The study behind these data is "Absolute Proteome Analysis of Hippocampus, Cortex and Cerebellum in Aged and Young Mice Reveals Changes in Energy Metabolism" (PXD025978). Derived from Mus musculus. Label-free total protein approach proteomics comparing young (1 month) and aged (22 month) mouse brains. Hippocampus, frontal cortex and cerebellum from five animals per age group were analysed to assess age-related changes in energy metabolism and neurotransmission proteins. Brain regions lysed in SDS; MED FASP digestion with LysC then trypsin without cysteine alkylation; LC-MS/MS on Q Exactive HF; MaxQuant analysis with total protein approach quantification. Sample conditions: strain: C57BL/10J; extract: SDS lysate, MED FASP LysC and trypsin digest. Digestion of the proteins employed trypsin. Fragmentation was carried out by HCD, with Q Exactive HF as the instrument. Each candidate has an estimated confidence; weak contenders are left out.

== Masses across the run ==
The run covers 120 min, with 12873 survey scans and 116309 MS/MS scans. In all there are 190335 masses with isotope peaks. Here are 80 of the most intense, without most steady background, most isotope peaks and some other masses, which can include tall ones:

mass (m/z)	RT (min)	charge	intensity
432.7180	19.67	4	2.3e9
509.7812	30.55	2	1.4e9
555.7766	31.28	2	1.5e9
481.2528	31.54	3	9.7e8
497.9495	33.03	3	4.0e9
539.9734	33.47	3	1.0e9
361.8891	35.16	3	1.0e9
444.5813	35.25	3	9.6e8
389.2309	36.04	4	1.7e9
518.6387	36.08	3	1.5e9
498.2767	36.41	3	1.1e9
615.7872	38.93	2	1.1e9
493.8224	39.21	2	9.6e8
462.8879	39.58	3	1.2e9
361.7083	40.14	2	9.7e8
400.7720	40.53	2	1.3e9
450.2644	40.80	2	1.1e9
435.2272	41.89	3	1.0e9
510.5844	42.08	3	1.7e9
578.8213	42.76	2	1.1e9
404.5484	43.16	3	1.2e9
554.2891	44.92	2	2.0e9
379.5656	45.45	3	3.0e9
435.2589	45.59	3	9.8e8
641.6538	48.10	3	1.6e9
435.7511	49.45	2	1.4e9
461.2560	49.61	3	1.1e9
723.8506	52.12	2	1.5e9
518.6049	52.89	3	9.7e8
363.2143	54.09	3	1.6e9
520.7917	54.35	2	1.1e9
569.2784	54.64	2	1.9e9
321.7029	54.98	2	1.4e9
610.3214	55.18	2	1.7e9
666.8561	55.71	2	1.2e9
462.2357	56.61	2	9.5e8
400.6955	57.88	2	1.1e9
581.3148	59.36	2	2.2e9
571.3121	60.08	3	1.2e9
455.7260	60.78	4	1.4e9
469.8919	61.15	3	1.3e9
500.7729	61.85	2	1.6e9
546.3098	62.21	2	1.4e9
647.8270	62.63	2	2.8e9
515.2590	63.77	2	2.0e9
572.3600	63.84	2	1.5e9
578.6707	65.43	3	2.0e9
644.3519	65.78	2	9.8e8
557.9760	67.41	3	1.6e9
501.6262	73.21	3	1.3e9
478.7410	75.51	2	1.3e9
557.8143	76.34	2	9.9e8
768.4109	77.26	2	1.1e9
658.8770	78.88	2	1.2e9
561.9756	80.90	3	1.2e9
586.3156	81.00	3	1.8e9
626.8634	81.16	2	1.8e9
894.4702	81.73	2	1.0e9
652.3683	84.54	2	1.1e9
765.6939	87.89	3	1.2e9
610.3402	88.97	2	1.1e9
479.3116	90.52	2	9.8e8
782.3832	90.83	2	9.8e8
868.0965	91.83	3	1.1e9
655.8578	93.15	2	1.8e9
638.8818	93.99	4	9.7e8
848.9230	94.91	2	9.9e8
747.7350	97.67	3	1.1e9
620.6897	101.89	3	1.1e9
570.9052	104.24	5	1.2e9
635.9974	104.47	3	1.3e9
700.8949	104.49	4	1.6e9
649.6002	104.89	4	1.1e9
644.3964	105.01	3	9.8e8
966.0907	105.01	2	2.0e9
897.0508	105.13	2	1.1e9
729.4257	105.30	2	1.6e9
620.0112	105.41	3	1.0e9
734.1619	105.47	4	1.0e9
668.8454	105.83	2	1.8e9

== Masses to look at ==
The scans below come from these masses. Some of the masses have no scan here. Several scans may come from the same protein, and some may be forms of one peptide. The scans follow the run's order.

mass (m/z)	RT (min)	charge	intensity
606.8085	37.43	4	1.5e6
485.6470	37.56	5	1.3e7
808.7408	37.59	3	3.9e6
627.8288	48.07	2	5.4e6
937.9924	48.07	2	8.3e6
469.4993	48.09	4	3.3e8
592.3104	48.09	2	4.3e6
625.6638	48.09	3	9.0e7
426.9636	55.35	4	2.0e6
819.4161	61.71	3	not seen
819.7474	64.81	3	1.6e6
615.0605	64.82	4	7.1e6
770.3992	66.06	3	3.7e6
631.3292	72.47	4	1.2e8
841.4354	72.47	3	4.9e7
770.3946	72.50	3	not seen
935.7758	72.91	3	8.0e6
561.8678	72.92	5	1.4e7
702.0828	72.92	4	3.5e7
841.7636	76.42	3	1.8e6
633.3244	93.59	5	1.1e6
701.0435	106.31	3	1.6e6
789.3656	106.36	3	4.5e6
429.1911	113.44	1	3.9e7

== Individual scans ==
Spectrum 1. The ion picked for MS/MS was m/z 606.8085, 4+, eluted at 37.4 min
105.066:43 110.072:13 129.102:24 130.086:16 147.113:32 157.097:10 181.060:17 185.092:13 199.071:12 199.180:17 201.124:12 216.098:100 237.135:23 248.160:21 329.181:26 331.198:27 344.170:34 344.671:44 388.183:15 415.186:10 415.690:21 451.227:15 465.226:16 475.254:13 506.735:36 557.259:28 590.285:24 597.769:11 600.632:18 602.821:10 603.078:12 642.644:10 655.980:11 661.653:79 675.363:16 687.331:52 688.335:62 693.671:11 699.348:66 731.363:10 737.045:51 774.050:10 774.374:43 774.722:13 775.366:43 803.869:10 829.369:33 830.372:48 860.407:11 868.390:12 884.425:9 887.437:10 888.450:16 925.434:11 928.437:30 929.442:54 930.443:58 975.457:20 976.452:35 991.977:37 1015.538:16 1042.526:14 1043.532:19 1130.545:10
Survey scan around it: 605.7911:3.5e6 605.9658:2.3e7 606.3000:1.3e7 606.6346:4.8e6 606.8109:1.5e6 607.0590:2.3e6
Matched peaks:
y1: 147.113
y2: 248.160
y14^2: 884.425
y16^3: 642.644
y17^2: 991.977
y17^3: 661.653
y18^3: 699.348
y19^3: 737.045
b2: 216.098
b3: 329.181
y1-H2O: 129.102
y1-NH3: 130.086
b2-NH3: 199.071
b20-H2O^2: 1130.545
imm. H: 110.072
Matches:
* SQLLGSAHEVQRFHRDADETK | 90%
Apparently also in the isolation window: SPERTEEVLSPDGSPSK, charge 3, m/z 605.63; its peaks: b2 185.092, y3 331.198, y5 475.254, y7 687.331, b7 829.369, b8 928.437

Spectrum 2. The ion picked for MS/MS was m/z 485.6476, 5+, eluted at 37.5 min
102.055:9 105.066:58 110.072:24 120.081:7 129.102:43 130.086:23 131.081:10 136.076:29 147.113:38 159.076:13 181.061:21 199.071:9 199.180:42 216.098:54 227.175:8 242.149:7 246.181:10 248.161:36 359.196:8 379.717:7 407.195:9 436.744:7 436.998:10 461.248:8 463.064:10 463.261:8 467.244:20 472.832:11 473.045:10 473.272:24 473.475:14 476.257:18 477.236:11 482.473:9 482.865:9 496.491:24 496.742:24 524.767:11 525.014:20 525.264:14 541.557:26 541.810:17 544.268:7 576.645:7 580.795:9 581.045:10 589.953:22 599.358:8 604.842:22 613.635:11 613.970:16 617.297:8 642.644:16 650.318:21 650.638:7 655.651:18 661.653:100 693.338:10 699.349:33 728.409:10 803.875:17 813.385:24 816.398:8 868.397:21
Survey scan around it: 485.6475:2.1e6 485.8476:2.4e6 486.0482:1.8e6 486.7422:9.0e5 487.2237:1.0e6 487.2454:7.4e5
Same neutral mass as scan 1, in a different charge state and at about the same time. Recurring here: that scan's b2, y1, y2, y16^3, y17^3 and y18^3.
Matched peaks:
y1: 147.113
y2: 248.161
y13^3: 544.268
y14^3: 589.953
y15^3: 613.635
y16^3: 642.644
y17^3: 661.653
y18^3: 699.349
b2: 216.098
y1-H2O: 129.102
y1-NH3: 130.086
y3-H2O: 359.196
y11-NH3^2: 693.338
b2-NH3: 199.071
imm. E: 102.055
imm. H: 110.072
imm. F: 120.081
y15^3 iso1: 613.970
Matches:
* SQLLGSAHEVQRFHRDADETK | 90%

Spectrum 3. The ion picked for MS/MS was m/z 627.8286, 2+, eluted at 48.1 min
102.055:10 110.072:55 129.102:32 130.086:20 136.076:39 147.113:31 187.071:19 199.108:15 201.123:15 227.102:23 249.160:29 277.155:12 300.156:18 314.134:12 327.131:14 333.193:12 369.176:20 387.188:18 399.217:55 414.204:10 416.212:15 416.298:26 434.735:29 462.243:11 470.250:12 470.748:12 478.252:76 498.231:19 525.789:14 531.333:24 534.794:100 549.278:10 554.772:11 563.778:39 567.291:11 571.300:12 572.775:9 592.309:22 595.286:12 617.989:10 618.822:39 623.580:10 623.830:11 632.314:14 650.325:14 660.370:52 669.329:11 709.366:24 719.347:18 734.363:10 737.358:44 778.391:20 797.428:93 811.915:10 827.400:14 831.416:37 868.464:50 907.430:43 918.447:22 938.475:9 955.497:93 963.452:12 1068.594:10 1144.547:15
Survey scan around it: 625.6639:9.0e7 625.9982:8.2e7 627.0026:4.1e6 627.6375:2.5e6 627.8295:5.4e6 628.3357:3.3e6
Matched peaks:
y1: 147.113
y3: 416.298
y5: 660.370
y6: 797.428
y6^2: 399.217
y7: 868.464
y7^2: 434.735
y8: 955.497
y8^2: 478.252
y9^2: 534.794
y10^2: 592.309
b2: 187.071
b3: 300.156
b4: 387.188
b6: 595.286
b9^2: 498.231
b10^2: 554.772
y1-H2O: 129.102
y1-NH3: 130.086
y8-NH3: 938.475
y9-H2O^2: 525.789
b4-H2O: 369.176
a6: 567.291
precursor-H2O^2: 618.822
int IS: 201.123
imm. E: 102.055
imm. H: 110.072
Matches:
* ADISAHEDRLK | 99%

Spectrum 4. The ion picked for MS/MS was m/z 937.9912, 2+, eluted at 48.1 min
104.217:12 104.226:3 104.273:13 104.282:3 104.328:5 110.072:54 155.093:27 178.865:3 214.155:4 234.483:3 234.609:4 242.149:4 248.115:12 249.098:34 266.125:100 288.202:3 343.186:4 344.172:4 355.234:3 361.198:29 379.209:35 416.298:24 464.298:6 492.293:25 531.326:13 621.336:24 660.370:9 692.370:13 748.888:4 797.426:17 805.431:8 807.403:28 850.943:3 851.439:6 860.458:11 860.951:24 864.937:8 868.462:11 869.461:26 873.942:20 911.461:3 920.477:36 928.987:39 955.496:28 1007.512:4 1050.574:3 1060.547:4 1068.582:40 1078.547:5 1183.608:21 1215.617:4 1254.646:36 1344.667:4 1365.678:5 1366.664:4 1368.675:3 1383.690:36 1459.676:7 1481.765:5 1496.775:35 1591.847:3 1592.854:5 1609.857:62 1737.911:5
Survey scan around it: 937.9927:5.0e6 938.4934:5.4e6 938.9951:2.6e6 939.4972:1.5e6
Compared with scan 3, the neutral mass is about 620.33 Da heavier. The two peak together, so the shorter may have broken off the longer in the ion source. The peaks in common include that scan's y3, y5, y6, y7 and y8. Shifted by that mass, divided by the ion's charge: that scan's b2 to 807.403 (b7 here), b3 to 920.477 (b8 here), b4 to 1007.512 (b9 here), b6 to 1215.617 (b11 here), b10^2 to 864.937 (b15^2 here).
Matched peaks:
y3: 416.298
y4: 531.326
y5: 660.370
y6: 797.426
y7: 868.462
y8: 955.496
y9: 1068.582
y10: 1183.608
y11: 1254.646
y12: 1383.690
y13: 1496.775
y13^2: 748.888
y14: 1609.857
y14^2: 805.431
y15: 1737.911
y15^2: 869.461
b2: 266.125
b3: 379.209
b4: 492.293
b5: 621.336
b6: 692.370
b7: 807.403
b8: 920.477
b9: 1007.512
b10: 1078.547
b11: 1215.617
b12: 1344.667
b13: 1459.676
b15^2: 864.937
y7-NH3: 851.439
y9-H2O: 1050.574
y12-H2O: 1365.678
y12-NH3: 1366.664
y14-H2O: 1591.847
y15-H2O^2: 860.458
y15-NH3^2: 860.951
b2-H2O: 248.115
b2-NH3: 249.098
b3-H2O: 361.198
b10-H2O: 1060.547
a4: 464.298
precursor-H2O^2: 928.987
int QL-CO: 214.155
int QL: 242.149
int QLL: 355.234
imm. H: 110.072
y14-H2O iso1: 1592.854
Matches:
* HQLLEADISAHEDRLK | 99%

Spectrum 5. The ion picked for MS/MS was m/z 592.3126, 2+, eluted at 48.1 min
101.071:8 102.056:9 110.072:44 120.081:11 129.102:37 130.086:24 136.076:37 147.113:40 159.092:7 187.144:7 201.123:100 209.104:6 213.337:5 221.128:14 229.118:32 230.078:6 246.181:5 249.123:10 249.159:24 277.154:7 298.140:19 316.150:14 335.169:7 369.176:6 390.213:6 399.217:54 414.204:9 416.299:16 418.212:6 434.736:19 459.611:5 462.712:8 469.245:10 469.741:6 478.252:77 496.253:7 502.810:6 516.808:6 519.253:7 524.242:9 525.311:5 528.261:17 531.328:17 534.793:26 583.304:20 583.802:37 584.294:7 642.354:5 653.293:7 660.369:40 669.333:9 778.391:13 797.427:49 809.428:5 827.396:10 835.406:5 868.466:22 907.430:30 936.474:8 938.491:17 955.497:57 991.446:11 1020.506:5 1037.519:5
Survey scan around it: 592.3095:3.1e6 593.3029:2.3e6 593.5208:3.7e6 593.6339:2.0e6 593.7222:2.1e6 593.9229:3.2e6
Compared with scan 3, this peptide measures about 71.03 Da lighter. The two peak together, so the shorter may have broken off the longer in the ion source. Recurring here: scan 3's y5, y6, y6^2, y7, y7^2, y8, y8^2 and y9^2. Shifted by that mass, divided by the ion's charge: scan 3's b3 to 229.118 (b2 here), b4 to 316.150 (b3 here), b6 to 524.242 (b5 here), b9^2 to 462.712 (b8^2 here), b10^2 to 519.253 (b9^2 here).
Matched peaks:
y1: 147.113
y3: 416.299
y4: 531.328
y5: 660.369
y6: 797.427
y6^2: 399.217
y7: 868.466
y7^2: 434.736
y8: 955.497
y8^2: 478.252
y9^2: 534.793
b2: 229.118
b3: 316.150
b5: 524.242
b6: 653.293
b8^2: 462.712
b9^2: 519.253
y1-H2O: 129.102
y1-NH3: 130.086
y5-H2O: 642.354
y6-H2O^2: 390.213
y8-H2O^2: 469.245
y8-NH3^2: 469.741
b3-H2O: 298.140
b4-H2O: 369.176
a2: 201.123
a5: 496.253
precursor-H2O^2: 583.304
int AH: 209.104
imm. E: 102.056
imm. H: 110.072
Matches:
* DISAHEDRLK | 90%

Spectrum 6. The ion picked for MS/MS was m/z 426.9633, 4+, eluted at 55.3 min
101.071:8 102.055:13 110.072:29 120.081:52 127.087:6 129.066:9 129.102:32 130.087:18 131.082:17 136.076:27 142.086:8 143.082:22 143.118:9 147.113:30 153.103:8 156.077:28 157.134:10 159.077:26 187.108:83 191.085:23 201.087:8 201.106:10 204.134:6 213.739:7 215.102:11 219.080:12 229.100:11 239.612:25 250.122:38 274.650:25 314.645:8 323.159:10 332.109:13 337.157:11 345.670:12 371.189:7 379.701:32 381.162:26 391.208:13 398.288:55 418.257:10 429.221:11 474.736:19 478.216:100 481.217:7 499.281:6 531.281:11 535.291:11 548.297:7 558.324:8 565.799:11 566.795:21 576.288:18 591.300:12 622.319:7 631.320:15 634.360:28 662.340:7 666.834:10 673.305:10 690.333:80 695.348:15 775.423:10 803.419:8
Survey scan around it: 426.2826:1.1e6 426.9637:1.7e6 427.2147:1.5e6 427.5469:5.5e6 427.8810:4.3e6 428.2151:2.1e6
Matched peaks:
y1: 156.077
y7^2: 474.736
y8^2: 531.281
y9^2: 566.795
y10^2: 631.320
y11^2: 666.834
y12^2: 695.348
b2: 215.102
y10-H2O^2: 622.319
a2: 187.108
imm. Q: 101.071
imm. E: 102.055
imm. H: 110.072
Matches:
* DVTGAEALLERHQEH | 99%

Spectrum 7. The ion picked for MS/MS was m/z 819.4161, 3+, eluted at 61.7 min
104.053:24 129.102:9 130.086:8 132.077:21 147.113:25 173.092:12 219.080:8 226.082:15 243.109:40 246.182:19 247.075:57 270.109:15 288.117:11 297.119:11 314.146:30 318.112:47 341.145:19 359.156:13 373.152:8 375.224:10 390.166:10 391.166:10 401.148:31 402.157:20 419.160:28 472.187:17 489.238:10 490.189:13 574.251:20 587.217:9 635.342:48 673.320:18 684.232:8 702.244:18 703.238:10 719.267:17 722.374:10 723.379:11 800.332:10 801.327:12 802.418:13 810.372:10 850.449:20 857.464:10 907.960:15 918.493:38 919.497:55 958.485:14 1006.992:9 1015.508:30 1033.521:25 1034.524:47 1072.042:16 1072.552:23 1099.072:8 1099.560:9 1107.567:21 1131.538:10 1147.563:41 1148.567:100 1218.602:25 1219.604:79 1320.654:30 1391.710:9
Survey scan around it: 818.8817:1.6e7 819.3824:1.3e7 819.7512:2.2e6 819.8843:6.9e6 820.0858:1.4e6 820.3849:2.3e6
Matched peaks:
y1: 147.113
y15^2: 850.449
y16^2: 907.960
y17^2: 958.485
y18^2: 1015.508
y19^2: 1072.042
y20^2: 1107.567
b2: 243.109
b3: 314.146
y1-H2O: 129.102
y1-NH3: 130.086
y18-NH3^2: 1006.992
b2-NH3: 226.082
b3-NH3: 297.119
y19^2 iso1: 1072.552
Matches:
* NQALNTDNYGHDLASVQALQRK | 90%
Apparently also in the isolation window: MDATANDVPSPYEVK, charge 2, m/z 818.88; its peaks: y2 246.182, b2 247.075, b3 318.112, y3 375.224, b4 419.160, y5 635.342, b7 719.267, y6 722.374, y8 918.493, y9 1033.521, y10 1147.563, y11 1218.602

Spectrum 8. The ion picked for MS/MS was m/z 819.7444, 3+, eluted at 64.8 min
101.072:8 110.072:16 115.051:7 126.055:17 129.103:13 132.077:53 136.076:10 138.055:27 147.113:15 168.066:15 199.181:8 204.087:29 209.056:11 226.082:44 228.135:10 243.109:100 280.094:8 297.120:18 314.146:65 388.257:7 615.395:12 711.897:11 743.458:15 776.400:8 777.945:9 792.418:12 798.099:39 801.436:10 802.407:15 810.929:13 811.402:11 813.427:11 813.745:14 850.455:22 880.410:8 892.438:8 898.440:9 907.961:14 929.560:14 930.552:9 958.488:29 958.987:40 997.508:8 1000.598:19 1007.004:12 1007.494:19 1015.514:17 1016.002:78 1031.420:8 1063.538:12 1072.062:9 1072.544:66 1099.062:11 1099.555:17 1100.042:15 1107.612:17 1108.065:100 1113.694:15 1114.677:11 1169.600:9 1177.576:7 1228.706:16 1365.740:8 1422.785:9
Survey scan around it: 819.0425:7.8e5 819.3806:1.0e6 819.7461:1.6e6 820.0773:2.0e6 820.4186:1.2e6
Compared with scan 7, the neutral mass is about 0.98 Da heavier. Shared peaks include that scan's b2, b3, y1, y15^2, y16^2 and y17^2. Moved by the same mass, divided by the ion's charge: that scan's y18^2 to 1016.002, y19^2 to 1072.544, y20^2 to 1108.065.
Matched peaks:
y1: 147.113
y5: 615.395
y6: 743.458
y8: 929.560
y9: 1000.598
y10: 1113.694
y11: 1228.706
y12: 1365.740
y13: 1422.785
y13^2: 711.897
y15^2: 850.455
y16^2: 907.961
y17^2: 958.488
y18^2: 1016.002
y19^2: 1072.544
y20^2: 1108.065
b2: 243.109
b3: 314.146
y1-H2O: 129.103
y18-H2O^2: 1007.004
y18-NH3^2: 1007.494
y19-H2O^2: 1063.538
y20-H2O^2: 1099.062
y20-NH3^2: 1099.555
b2-NH3: 226.082
b3-NH3: 297.120
precursor-H2O^3: 813.745
int VQ: 228.135
imm. Q: 101.072
imm. H: 110.072
imm. Y: 136.076
y17^2 iso1: 958.987
Matches:
* NQALN(deam)TDNYGHDLASVQALQRK | 98%

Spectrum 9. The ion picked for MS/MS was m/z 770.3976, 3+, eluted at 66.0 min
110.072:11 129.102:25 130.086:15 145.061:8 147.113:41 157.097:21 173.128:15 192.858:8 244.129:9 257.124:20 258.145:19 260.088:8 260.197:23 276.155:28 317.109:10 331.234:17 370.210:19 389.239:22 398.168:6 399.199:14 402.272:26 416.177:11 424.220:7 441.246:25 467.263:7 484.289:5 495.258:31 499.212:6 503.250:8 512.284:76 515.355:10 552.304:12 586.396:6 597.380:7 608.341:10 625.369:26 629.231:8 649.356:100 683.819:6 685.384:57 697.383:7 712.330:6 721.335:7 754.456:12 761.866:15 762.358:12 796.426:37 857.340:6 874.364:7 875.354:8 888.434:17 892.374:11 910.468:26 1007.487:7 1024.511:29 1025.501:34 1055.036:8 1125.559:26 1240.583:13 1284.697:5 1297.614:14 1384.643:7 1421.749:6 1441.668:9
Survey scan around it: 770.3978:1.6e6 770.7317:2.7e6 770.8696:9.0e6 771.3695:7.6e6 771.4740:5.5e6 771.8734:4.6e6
Matched peaks:
y1: 147.113
y2: 260.197
y8: 888.434
y9: 1025.501
y11: 1240.583
y19^2: 1055.036
b3: 258.145
b12: 1284.697
b13: 1421.749
y1-H2O: 129.102
y1-NH3: 130.086
y9-H2O: 1007.487
a2: 173.128
imm. H: 110.072
Matches:
* SLGETAQRLIQSHPESAEDLK | 90%

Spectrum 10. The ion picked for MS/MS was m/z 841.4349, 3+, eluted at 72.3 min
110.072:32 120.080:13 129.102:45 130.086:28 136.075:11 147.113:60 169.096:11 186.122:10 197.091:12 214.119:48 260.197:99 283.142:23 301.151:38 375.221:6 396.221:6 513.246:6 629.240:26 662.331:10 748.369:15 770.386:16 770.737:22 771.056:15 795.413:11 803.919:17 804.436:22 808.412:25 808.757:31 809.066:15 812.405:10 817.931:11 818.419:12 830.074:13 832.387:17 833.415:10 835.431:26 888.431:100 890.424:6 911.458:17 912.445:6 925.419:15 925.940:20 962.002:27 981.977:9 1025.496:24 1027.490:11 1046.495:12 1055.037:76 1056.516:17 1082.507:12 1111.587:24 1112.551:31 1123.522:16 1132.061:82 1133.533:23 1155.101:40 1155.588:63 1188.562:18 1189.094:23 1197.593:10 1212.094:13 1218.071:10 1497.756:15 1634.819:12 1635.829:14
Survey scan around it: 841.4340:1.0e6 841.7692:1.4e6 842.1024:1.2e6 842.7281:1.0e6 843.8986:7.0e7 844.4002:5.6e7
Relative to scan 9, the neutral mass is about 213.11 Da heavier. The peaks in common include scan 9's y1, y2, y8, y9 and y19^2.
Matched peaks:
y1: 147.113
y2: 260.197
y3: 375.221
y6: 662.331
y8: 888.431
y9: 1025.496
y9^2: 513.246
y16^2: 911.458
y17^2: 962.002
y19^2: 1055.037
y20^2: 1111.587
y21^2: 1155.101
y22^2: 1212.094
y22^3: 808.412
b2: 214.119
b3: 301.151
b15^2: 817.931
b21^2: 1132.061
y1-H2O: 129.102
y1-NH3: 130.086
b2-NH3: 197.091
b3-H2O: 283.142
b4-H2O: 396.221
b21-NH3^2: 1123.522
a2: 186.122
precursor-H2O^3: 835.431
int PESAED: 629.240
imm. H: 110.072
Matches:
* VNSLGETAQRLIQSHPESAEDLK | 99%

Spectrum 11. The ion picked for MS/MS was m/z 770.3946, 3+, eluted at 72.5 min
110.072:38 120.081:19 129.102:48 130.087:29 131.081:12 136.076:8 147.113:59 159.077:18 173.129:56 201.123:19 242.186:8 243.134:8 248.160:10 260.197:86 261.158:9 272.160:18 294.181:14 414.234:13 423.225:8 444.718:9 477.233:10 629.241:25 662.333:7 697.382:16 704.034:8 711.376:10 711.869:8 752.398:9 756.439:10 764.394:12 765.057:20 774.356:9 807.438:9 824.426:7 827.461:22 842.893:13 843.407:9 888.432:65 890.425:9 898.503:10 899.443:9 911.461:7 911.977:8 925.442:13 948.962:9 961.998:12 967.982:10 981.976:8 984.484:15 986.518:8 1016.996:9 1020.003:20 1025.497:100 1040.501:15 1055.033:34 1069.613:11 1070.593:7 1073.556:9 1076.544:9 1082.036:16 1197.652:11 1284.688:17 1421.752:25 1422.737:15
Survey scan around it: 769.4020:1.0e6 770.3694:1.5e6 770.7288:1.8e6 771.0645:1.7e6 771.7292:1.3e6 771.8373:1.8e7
Same precursor as scan 9, but 6 min later. The peaks in common include scan 9's b12, b13, y1, y2, y8, y9 and y19^2.
Matched peaks:
y1: 147.113
y2: 260.197
y6: 662.333
y8: 888.432
y8^2: 444.718
y9: 1025.497
y17^2: 961.998
y19^2: 1055.033
b2: 201.123
b11: 1197.652
b12: 1284.688
b13: 1421.752
b13^2: 711.376
b15^2: 824.426
b18^2: 967.982
b20^2: 1082.036
y1-H2O: 129.102
y1-NH3: 130.087
y2-H2O: 242.186
y7-NH3: 774.356
a2: 173.129
precursor-H2O^3: 764.394
int SA-CO: 131.081
int SA: 159.077
int PESAED: 629.241
imm. H: 110.072
Matches:
* SLGETAQRLIQSHPESAEDLK | 99%

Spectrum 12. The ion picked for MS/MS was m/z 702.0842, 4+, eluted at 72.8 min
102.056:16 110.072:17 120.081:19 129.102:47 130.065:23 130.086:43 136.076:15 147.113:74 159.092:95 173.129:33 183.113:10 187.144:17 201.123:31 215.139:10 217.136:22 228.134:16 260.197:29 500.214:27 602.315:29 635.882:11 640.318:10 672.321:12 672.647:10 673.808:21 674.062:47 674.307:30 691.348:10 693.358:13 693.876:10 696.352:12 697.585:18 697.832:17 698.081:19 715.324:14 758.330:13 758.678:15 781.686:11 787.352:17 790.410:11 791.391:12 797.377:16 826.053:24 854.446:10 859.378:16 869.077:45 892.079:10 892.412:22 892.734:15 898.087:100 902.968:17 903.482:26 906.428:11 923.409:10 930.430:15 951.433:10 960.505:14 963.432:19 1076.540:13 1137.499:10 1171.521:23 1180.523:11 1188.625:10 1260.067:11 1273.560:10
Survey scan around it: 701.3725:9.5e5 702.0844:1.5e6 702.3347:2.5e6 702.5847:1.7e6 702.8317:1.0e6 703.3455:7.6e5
Matched peaks:
y1: 147.113
y2: 260.197
y6: 791.391
y7: 906.428
y13^2: 859.378
y14^2: 923.409
y19^3: 826.053
y20^3: 869.077
y21^3: 898.087
y21^4: 673.808
b2: 201.123
b8: 960.505
b17^3: 715.324
b18^3: 758.330
b19^2: 1180.523
b19^3: 787.352
b20^2: 1273.560
y1-H2O: 129.102
y1-NH3: 130.086
b2-H2O: 183.113
b19-H2O^2: 1171.521
a2: 173.129
precursor-H2O^4: 697.585
precursor-NH3^4: 697.832
imm. E: 102.056
imm. H: 110.072
imm. F: 120.081
imm. W: 159.092
y21^4 iso1: 674.062
y21^4 iso2: 674.307
precursor-NH3^4 iso1: 698.081
Matches:
* LSESHRLHQFFRDMDDEESWIK | 99%

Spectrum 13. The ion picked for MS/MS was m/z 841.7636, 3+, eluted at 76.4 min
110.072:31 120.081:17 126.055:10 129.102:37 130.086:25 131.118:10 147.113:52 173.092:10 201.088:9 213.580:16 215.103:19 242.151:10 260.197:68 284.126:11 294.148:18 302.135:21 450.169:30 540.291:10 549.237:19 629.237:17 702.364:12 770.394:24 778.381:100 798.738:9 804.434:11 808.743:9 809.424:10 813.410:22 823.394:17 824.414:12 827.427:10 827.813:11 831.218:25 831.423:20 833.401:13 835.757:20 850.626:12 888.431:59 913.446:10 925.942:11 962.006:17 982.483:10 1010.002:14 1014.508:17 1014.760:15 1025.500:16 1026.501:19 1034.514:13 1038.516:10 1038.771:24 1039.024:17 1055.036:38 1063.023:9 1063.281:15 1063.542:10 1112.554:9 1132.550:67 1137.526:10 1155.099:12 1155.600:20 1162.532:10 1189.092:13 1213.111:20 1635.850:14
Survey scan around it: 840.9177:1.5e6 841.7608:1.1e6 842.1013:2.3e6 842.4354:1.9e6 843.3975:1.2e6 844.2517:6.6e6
Compared with scan 10, the neutral mass is about 0.99 Da heavier. Recurring here: scan 10's y1, y2, y8, y9, y17^2, y19^2 and y21^2. Moved by the same mass, divided by the ion's charge: scan 10's b2 to 215.103, b3 to 302.135, b21^2 to 1132.550, y22^3 to 808.743.
Matched peaks:
y1: 147.113
y2: 260.197
y8: 888.431
y9: 1025.500
y17^2: 962.006
y19^2: 1055.036
y21^2: 1155.099
y21^3: 770.394
y22^3: 808.743
b2: 215.103
b3: 302.135
b15: 1635.850
b21^2: 1132.550
b22^2: 1189.092
y1-H2O: 129.102
y1-NH3: 130.086
b3-H2O: 284.126
b15-H2O^2: 809.424
precursor-H2O^3: 835.757
int TA: 173.092
int AE: 201.088
int IQ: 242.151
imm. H: 110.072
y9 iso1: 1026.501
y21^2 iso1: 1155.600
Matches:
* VN(deam)SLGETAQRLIQSHPESAEDLK | 90%

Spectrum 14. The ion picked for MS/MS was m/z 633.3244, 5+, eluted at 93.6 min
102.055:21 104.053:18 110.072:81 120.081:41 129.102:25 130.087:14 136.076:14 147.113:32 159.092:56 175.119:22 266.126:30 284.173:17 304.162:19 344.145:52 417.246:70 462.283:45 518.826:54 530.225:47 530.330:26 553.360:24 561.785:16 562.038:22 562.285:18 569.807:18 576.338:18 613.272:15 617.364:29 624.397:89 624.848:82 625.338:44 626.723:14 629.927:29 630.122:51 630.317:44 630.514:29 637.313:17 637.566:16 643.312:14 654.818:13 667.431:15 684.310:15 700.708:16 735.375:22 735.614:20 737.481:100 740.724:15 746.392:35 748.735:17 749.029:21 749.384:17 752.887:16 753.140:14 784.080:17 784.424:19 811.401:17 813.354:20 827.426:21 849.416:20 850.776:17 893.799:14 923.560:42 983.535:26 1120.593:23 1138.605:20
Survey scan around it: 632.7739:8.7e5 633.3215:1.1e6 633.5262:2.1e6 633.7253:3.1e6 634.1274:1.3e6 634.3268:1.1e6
Matched peaks:
y1: 175.119
y2: 304.162
y3: 417.246
y4: 530.330
y5: 617.364
y19^3: 700.708
y20^3: 746.392
y21^3: 784.080
y23^3: 850.776
y24^3: 893.799
b2: 266.126
b5: 613.272
b6: 684.310
b7: 813.354
b22^3: 811.401
b23^3: 849.416
imm. E: 102.055
imm. M: 104.053
imm. H: 110.072
imm. F: 120.081
Matches:
* HQAFEAELHANADRIRGVIDMGNSLIER | 90%

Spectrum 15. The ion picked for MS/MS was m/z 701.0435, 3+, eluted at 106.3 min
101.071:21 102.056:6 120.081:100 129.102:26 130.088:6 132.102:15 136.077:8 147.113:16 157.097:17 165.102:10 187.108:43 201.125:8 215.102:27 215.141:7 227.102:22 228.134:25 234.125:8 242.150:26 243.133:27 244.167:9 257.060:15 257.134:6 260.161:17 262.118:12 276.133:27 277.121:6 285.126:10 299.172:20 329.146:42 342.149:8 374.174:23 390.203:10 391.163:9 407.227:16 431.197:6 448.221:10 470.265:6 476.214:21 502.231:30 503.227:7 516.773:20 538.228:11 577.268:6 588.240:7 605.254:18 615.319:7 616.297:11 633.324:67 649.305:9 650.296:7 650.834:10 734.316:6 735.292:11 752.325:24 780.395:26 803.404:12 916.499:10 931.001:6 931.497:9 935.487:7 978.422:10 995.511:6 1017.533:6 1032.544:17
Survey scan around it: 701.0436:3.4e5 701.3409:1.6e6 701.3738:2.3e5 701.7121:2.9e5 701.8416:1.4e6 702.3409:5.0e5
Matched peaks:
y1: 147.113
y7: 803.404
b1: 157.097
b2: 228.134
b3: 299.172
y1-NH3: 130.088
y2-NH3: 201.125
a1: 129.102
int DQLI: 470.265
imm. Q: 101.071
imm. F: 120.081
imm. Y: 136.077
Matches:
* (carb)-IAALQAFADQLIAVDHYAK | 40%

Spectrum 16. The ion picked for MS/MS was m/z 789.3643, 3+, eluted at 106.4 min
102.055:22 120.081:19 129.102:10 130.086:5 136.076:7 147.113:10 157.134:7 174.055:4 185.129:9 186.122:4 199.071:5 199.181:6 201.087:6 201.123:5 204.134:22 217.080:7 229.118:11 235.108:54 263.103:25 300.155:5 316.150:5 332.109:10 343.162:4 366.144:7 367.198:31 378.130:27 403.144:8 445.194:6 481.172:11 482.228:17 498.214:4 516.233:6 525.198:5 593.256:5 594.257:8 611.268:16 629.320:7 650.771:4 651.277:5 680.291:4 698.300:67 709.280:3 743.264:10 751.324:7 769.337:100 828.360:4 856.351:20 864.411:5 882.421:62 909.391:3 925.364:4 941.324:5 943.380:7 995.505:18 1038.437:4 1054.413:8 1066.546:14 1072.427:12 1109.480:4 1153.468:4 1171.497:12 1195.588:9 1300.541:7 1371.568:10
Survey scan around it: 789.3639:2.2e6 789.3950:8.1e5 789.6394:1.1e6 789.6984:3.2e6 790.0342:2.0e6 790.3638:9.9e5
Matched peaks:
y1: 147.113
y2: 204.134
y3: 367.198
y4: 482.228
y5: 611.268
y6: 698.300
y7: 769.337
y8: 882.421
y9: 995.505
y10: 1066.546
y11: 1195.588
b2: 263.103
b3: 378.130
b4: 525.198
b5: 743.264
b6: 856.351
b7: 943.380
b8: 1072.427
b9: 1171.497
b10: 1300.541
b11: 1371.568
y1-H2O: 129.102
y1-NH3: 130.086
y2-H2O: 186.122
y5-H2O: 593.256
y6-H2O: 680.291
y7-H2O: 751.324
y8-H2O: 864.411
b8-H2O: 1054.413
a2: 235.108
a6: 828.360
int AL-CO: 157.134
int AL: 185.129
int SE-H2O: 199.071
int EA: 201.087
int LS: 201.123
int SE: 217.080
int EV: 229.118
int VEA: 300.155
int SEV: 316.150
int SED: 332.109
int FW(diox): 366.144
int ASED: 403.144
int SEVE: 445.194
int DFW(diox): 481.172
int DFW(diox)L: 594.257
imm. E: 102.055
imm. F: 120.081
imm. Y: 136.076
Matches:
* DFDFW(diox)LSEVEALLASEDYGK | 90%

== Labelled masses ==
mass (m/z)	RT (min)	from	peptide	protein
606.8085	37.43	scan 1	SQLLGSAHEVQRFHRDADETK	Sptan1
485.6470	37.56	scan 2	SQLLGSAHEVQRFHRDADETK	Sptan1
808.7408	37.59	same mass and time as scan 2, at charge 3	SQLLGSAHEVQRFHRDADETK	Sptan1
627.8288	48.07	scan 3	ADISAHEDRLK	Sptan1
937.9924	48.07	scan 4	HQLLEADISAHEDRLK	Sptan1
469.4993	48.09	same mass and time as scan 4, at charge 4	HQLLEADISAHEDRLK	Sptan1
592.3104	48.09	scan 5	DISAHEDRLK	Sptan1
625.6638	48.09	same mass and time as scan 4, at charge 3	HQLLEADISAHEDRLK	Sptan1
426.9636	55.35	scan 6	DVTGAEALLERHQEH	Sptan1
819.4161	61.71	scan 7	NQALNTDNYGHDLASVQALQRK	Sptan1
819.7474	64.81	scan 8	NQALN(deam)TDNYGHDLASVQALQRK	Sptan1
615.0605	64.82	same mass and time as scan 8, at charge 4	NQALN(deam)TDNYGHDLASVQALQRK	Sptan1
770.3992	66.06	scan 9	SLGETAQRLIQSHPESAEDLK	Sptan1
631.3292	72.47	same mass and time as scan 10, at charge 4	VNSLGETAQRLIQSHPESAEDLK	Sptan1
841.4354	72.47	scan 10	VNSLGETAQRLIQSHPESAEDLK	Sptan1
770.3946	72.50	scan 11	SLGETAQRLIQSHPESAEDLK	Sptan1
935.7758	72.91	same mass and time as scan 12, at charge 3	LSESHRLHQFFRDMDDEESWIK	Sptan1
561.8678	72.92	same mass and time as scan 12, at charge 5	LSESHRLHQFFRDMDDEESWIK	Sptan1
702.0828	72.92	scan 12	LSESHRLHQFFRDMDDEESWIK	Sptan1
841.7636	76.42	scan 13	VN(deam)SLGETAQRLIQSHPESAEDLK	Sptan1
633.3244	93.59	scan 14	HQAFEAELHANADRIRGVIDMGNSLIER	Sptan1
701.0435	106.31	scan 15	(carb)-IAALQAFADQLIAVDHYAK (only a guess)	Sptan1, if the peptide is right
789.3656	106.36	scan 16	DFDFW(diox)LSEVEALLASEDYGK	Sptan1
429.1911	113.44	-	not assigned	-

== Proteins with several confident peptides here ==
- Scans 1, 2, 3, 4, 5, 6, 7, 8, 9, 10, 11, 12, 13, 14 and 16: 11 peptides of Spectrin alpha chain, non-erythrocytic 1 (Sptan1, P16546). These scans cover residues 1226-1246, 1253-1274, 1289-1311, 1370-1384, 1592-1619, 1669-1688, 1700-1715 and 1760-1781 of its 2472 residues. Scan 15 may belong here too.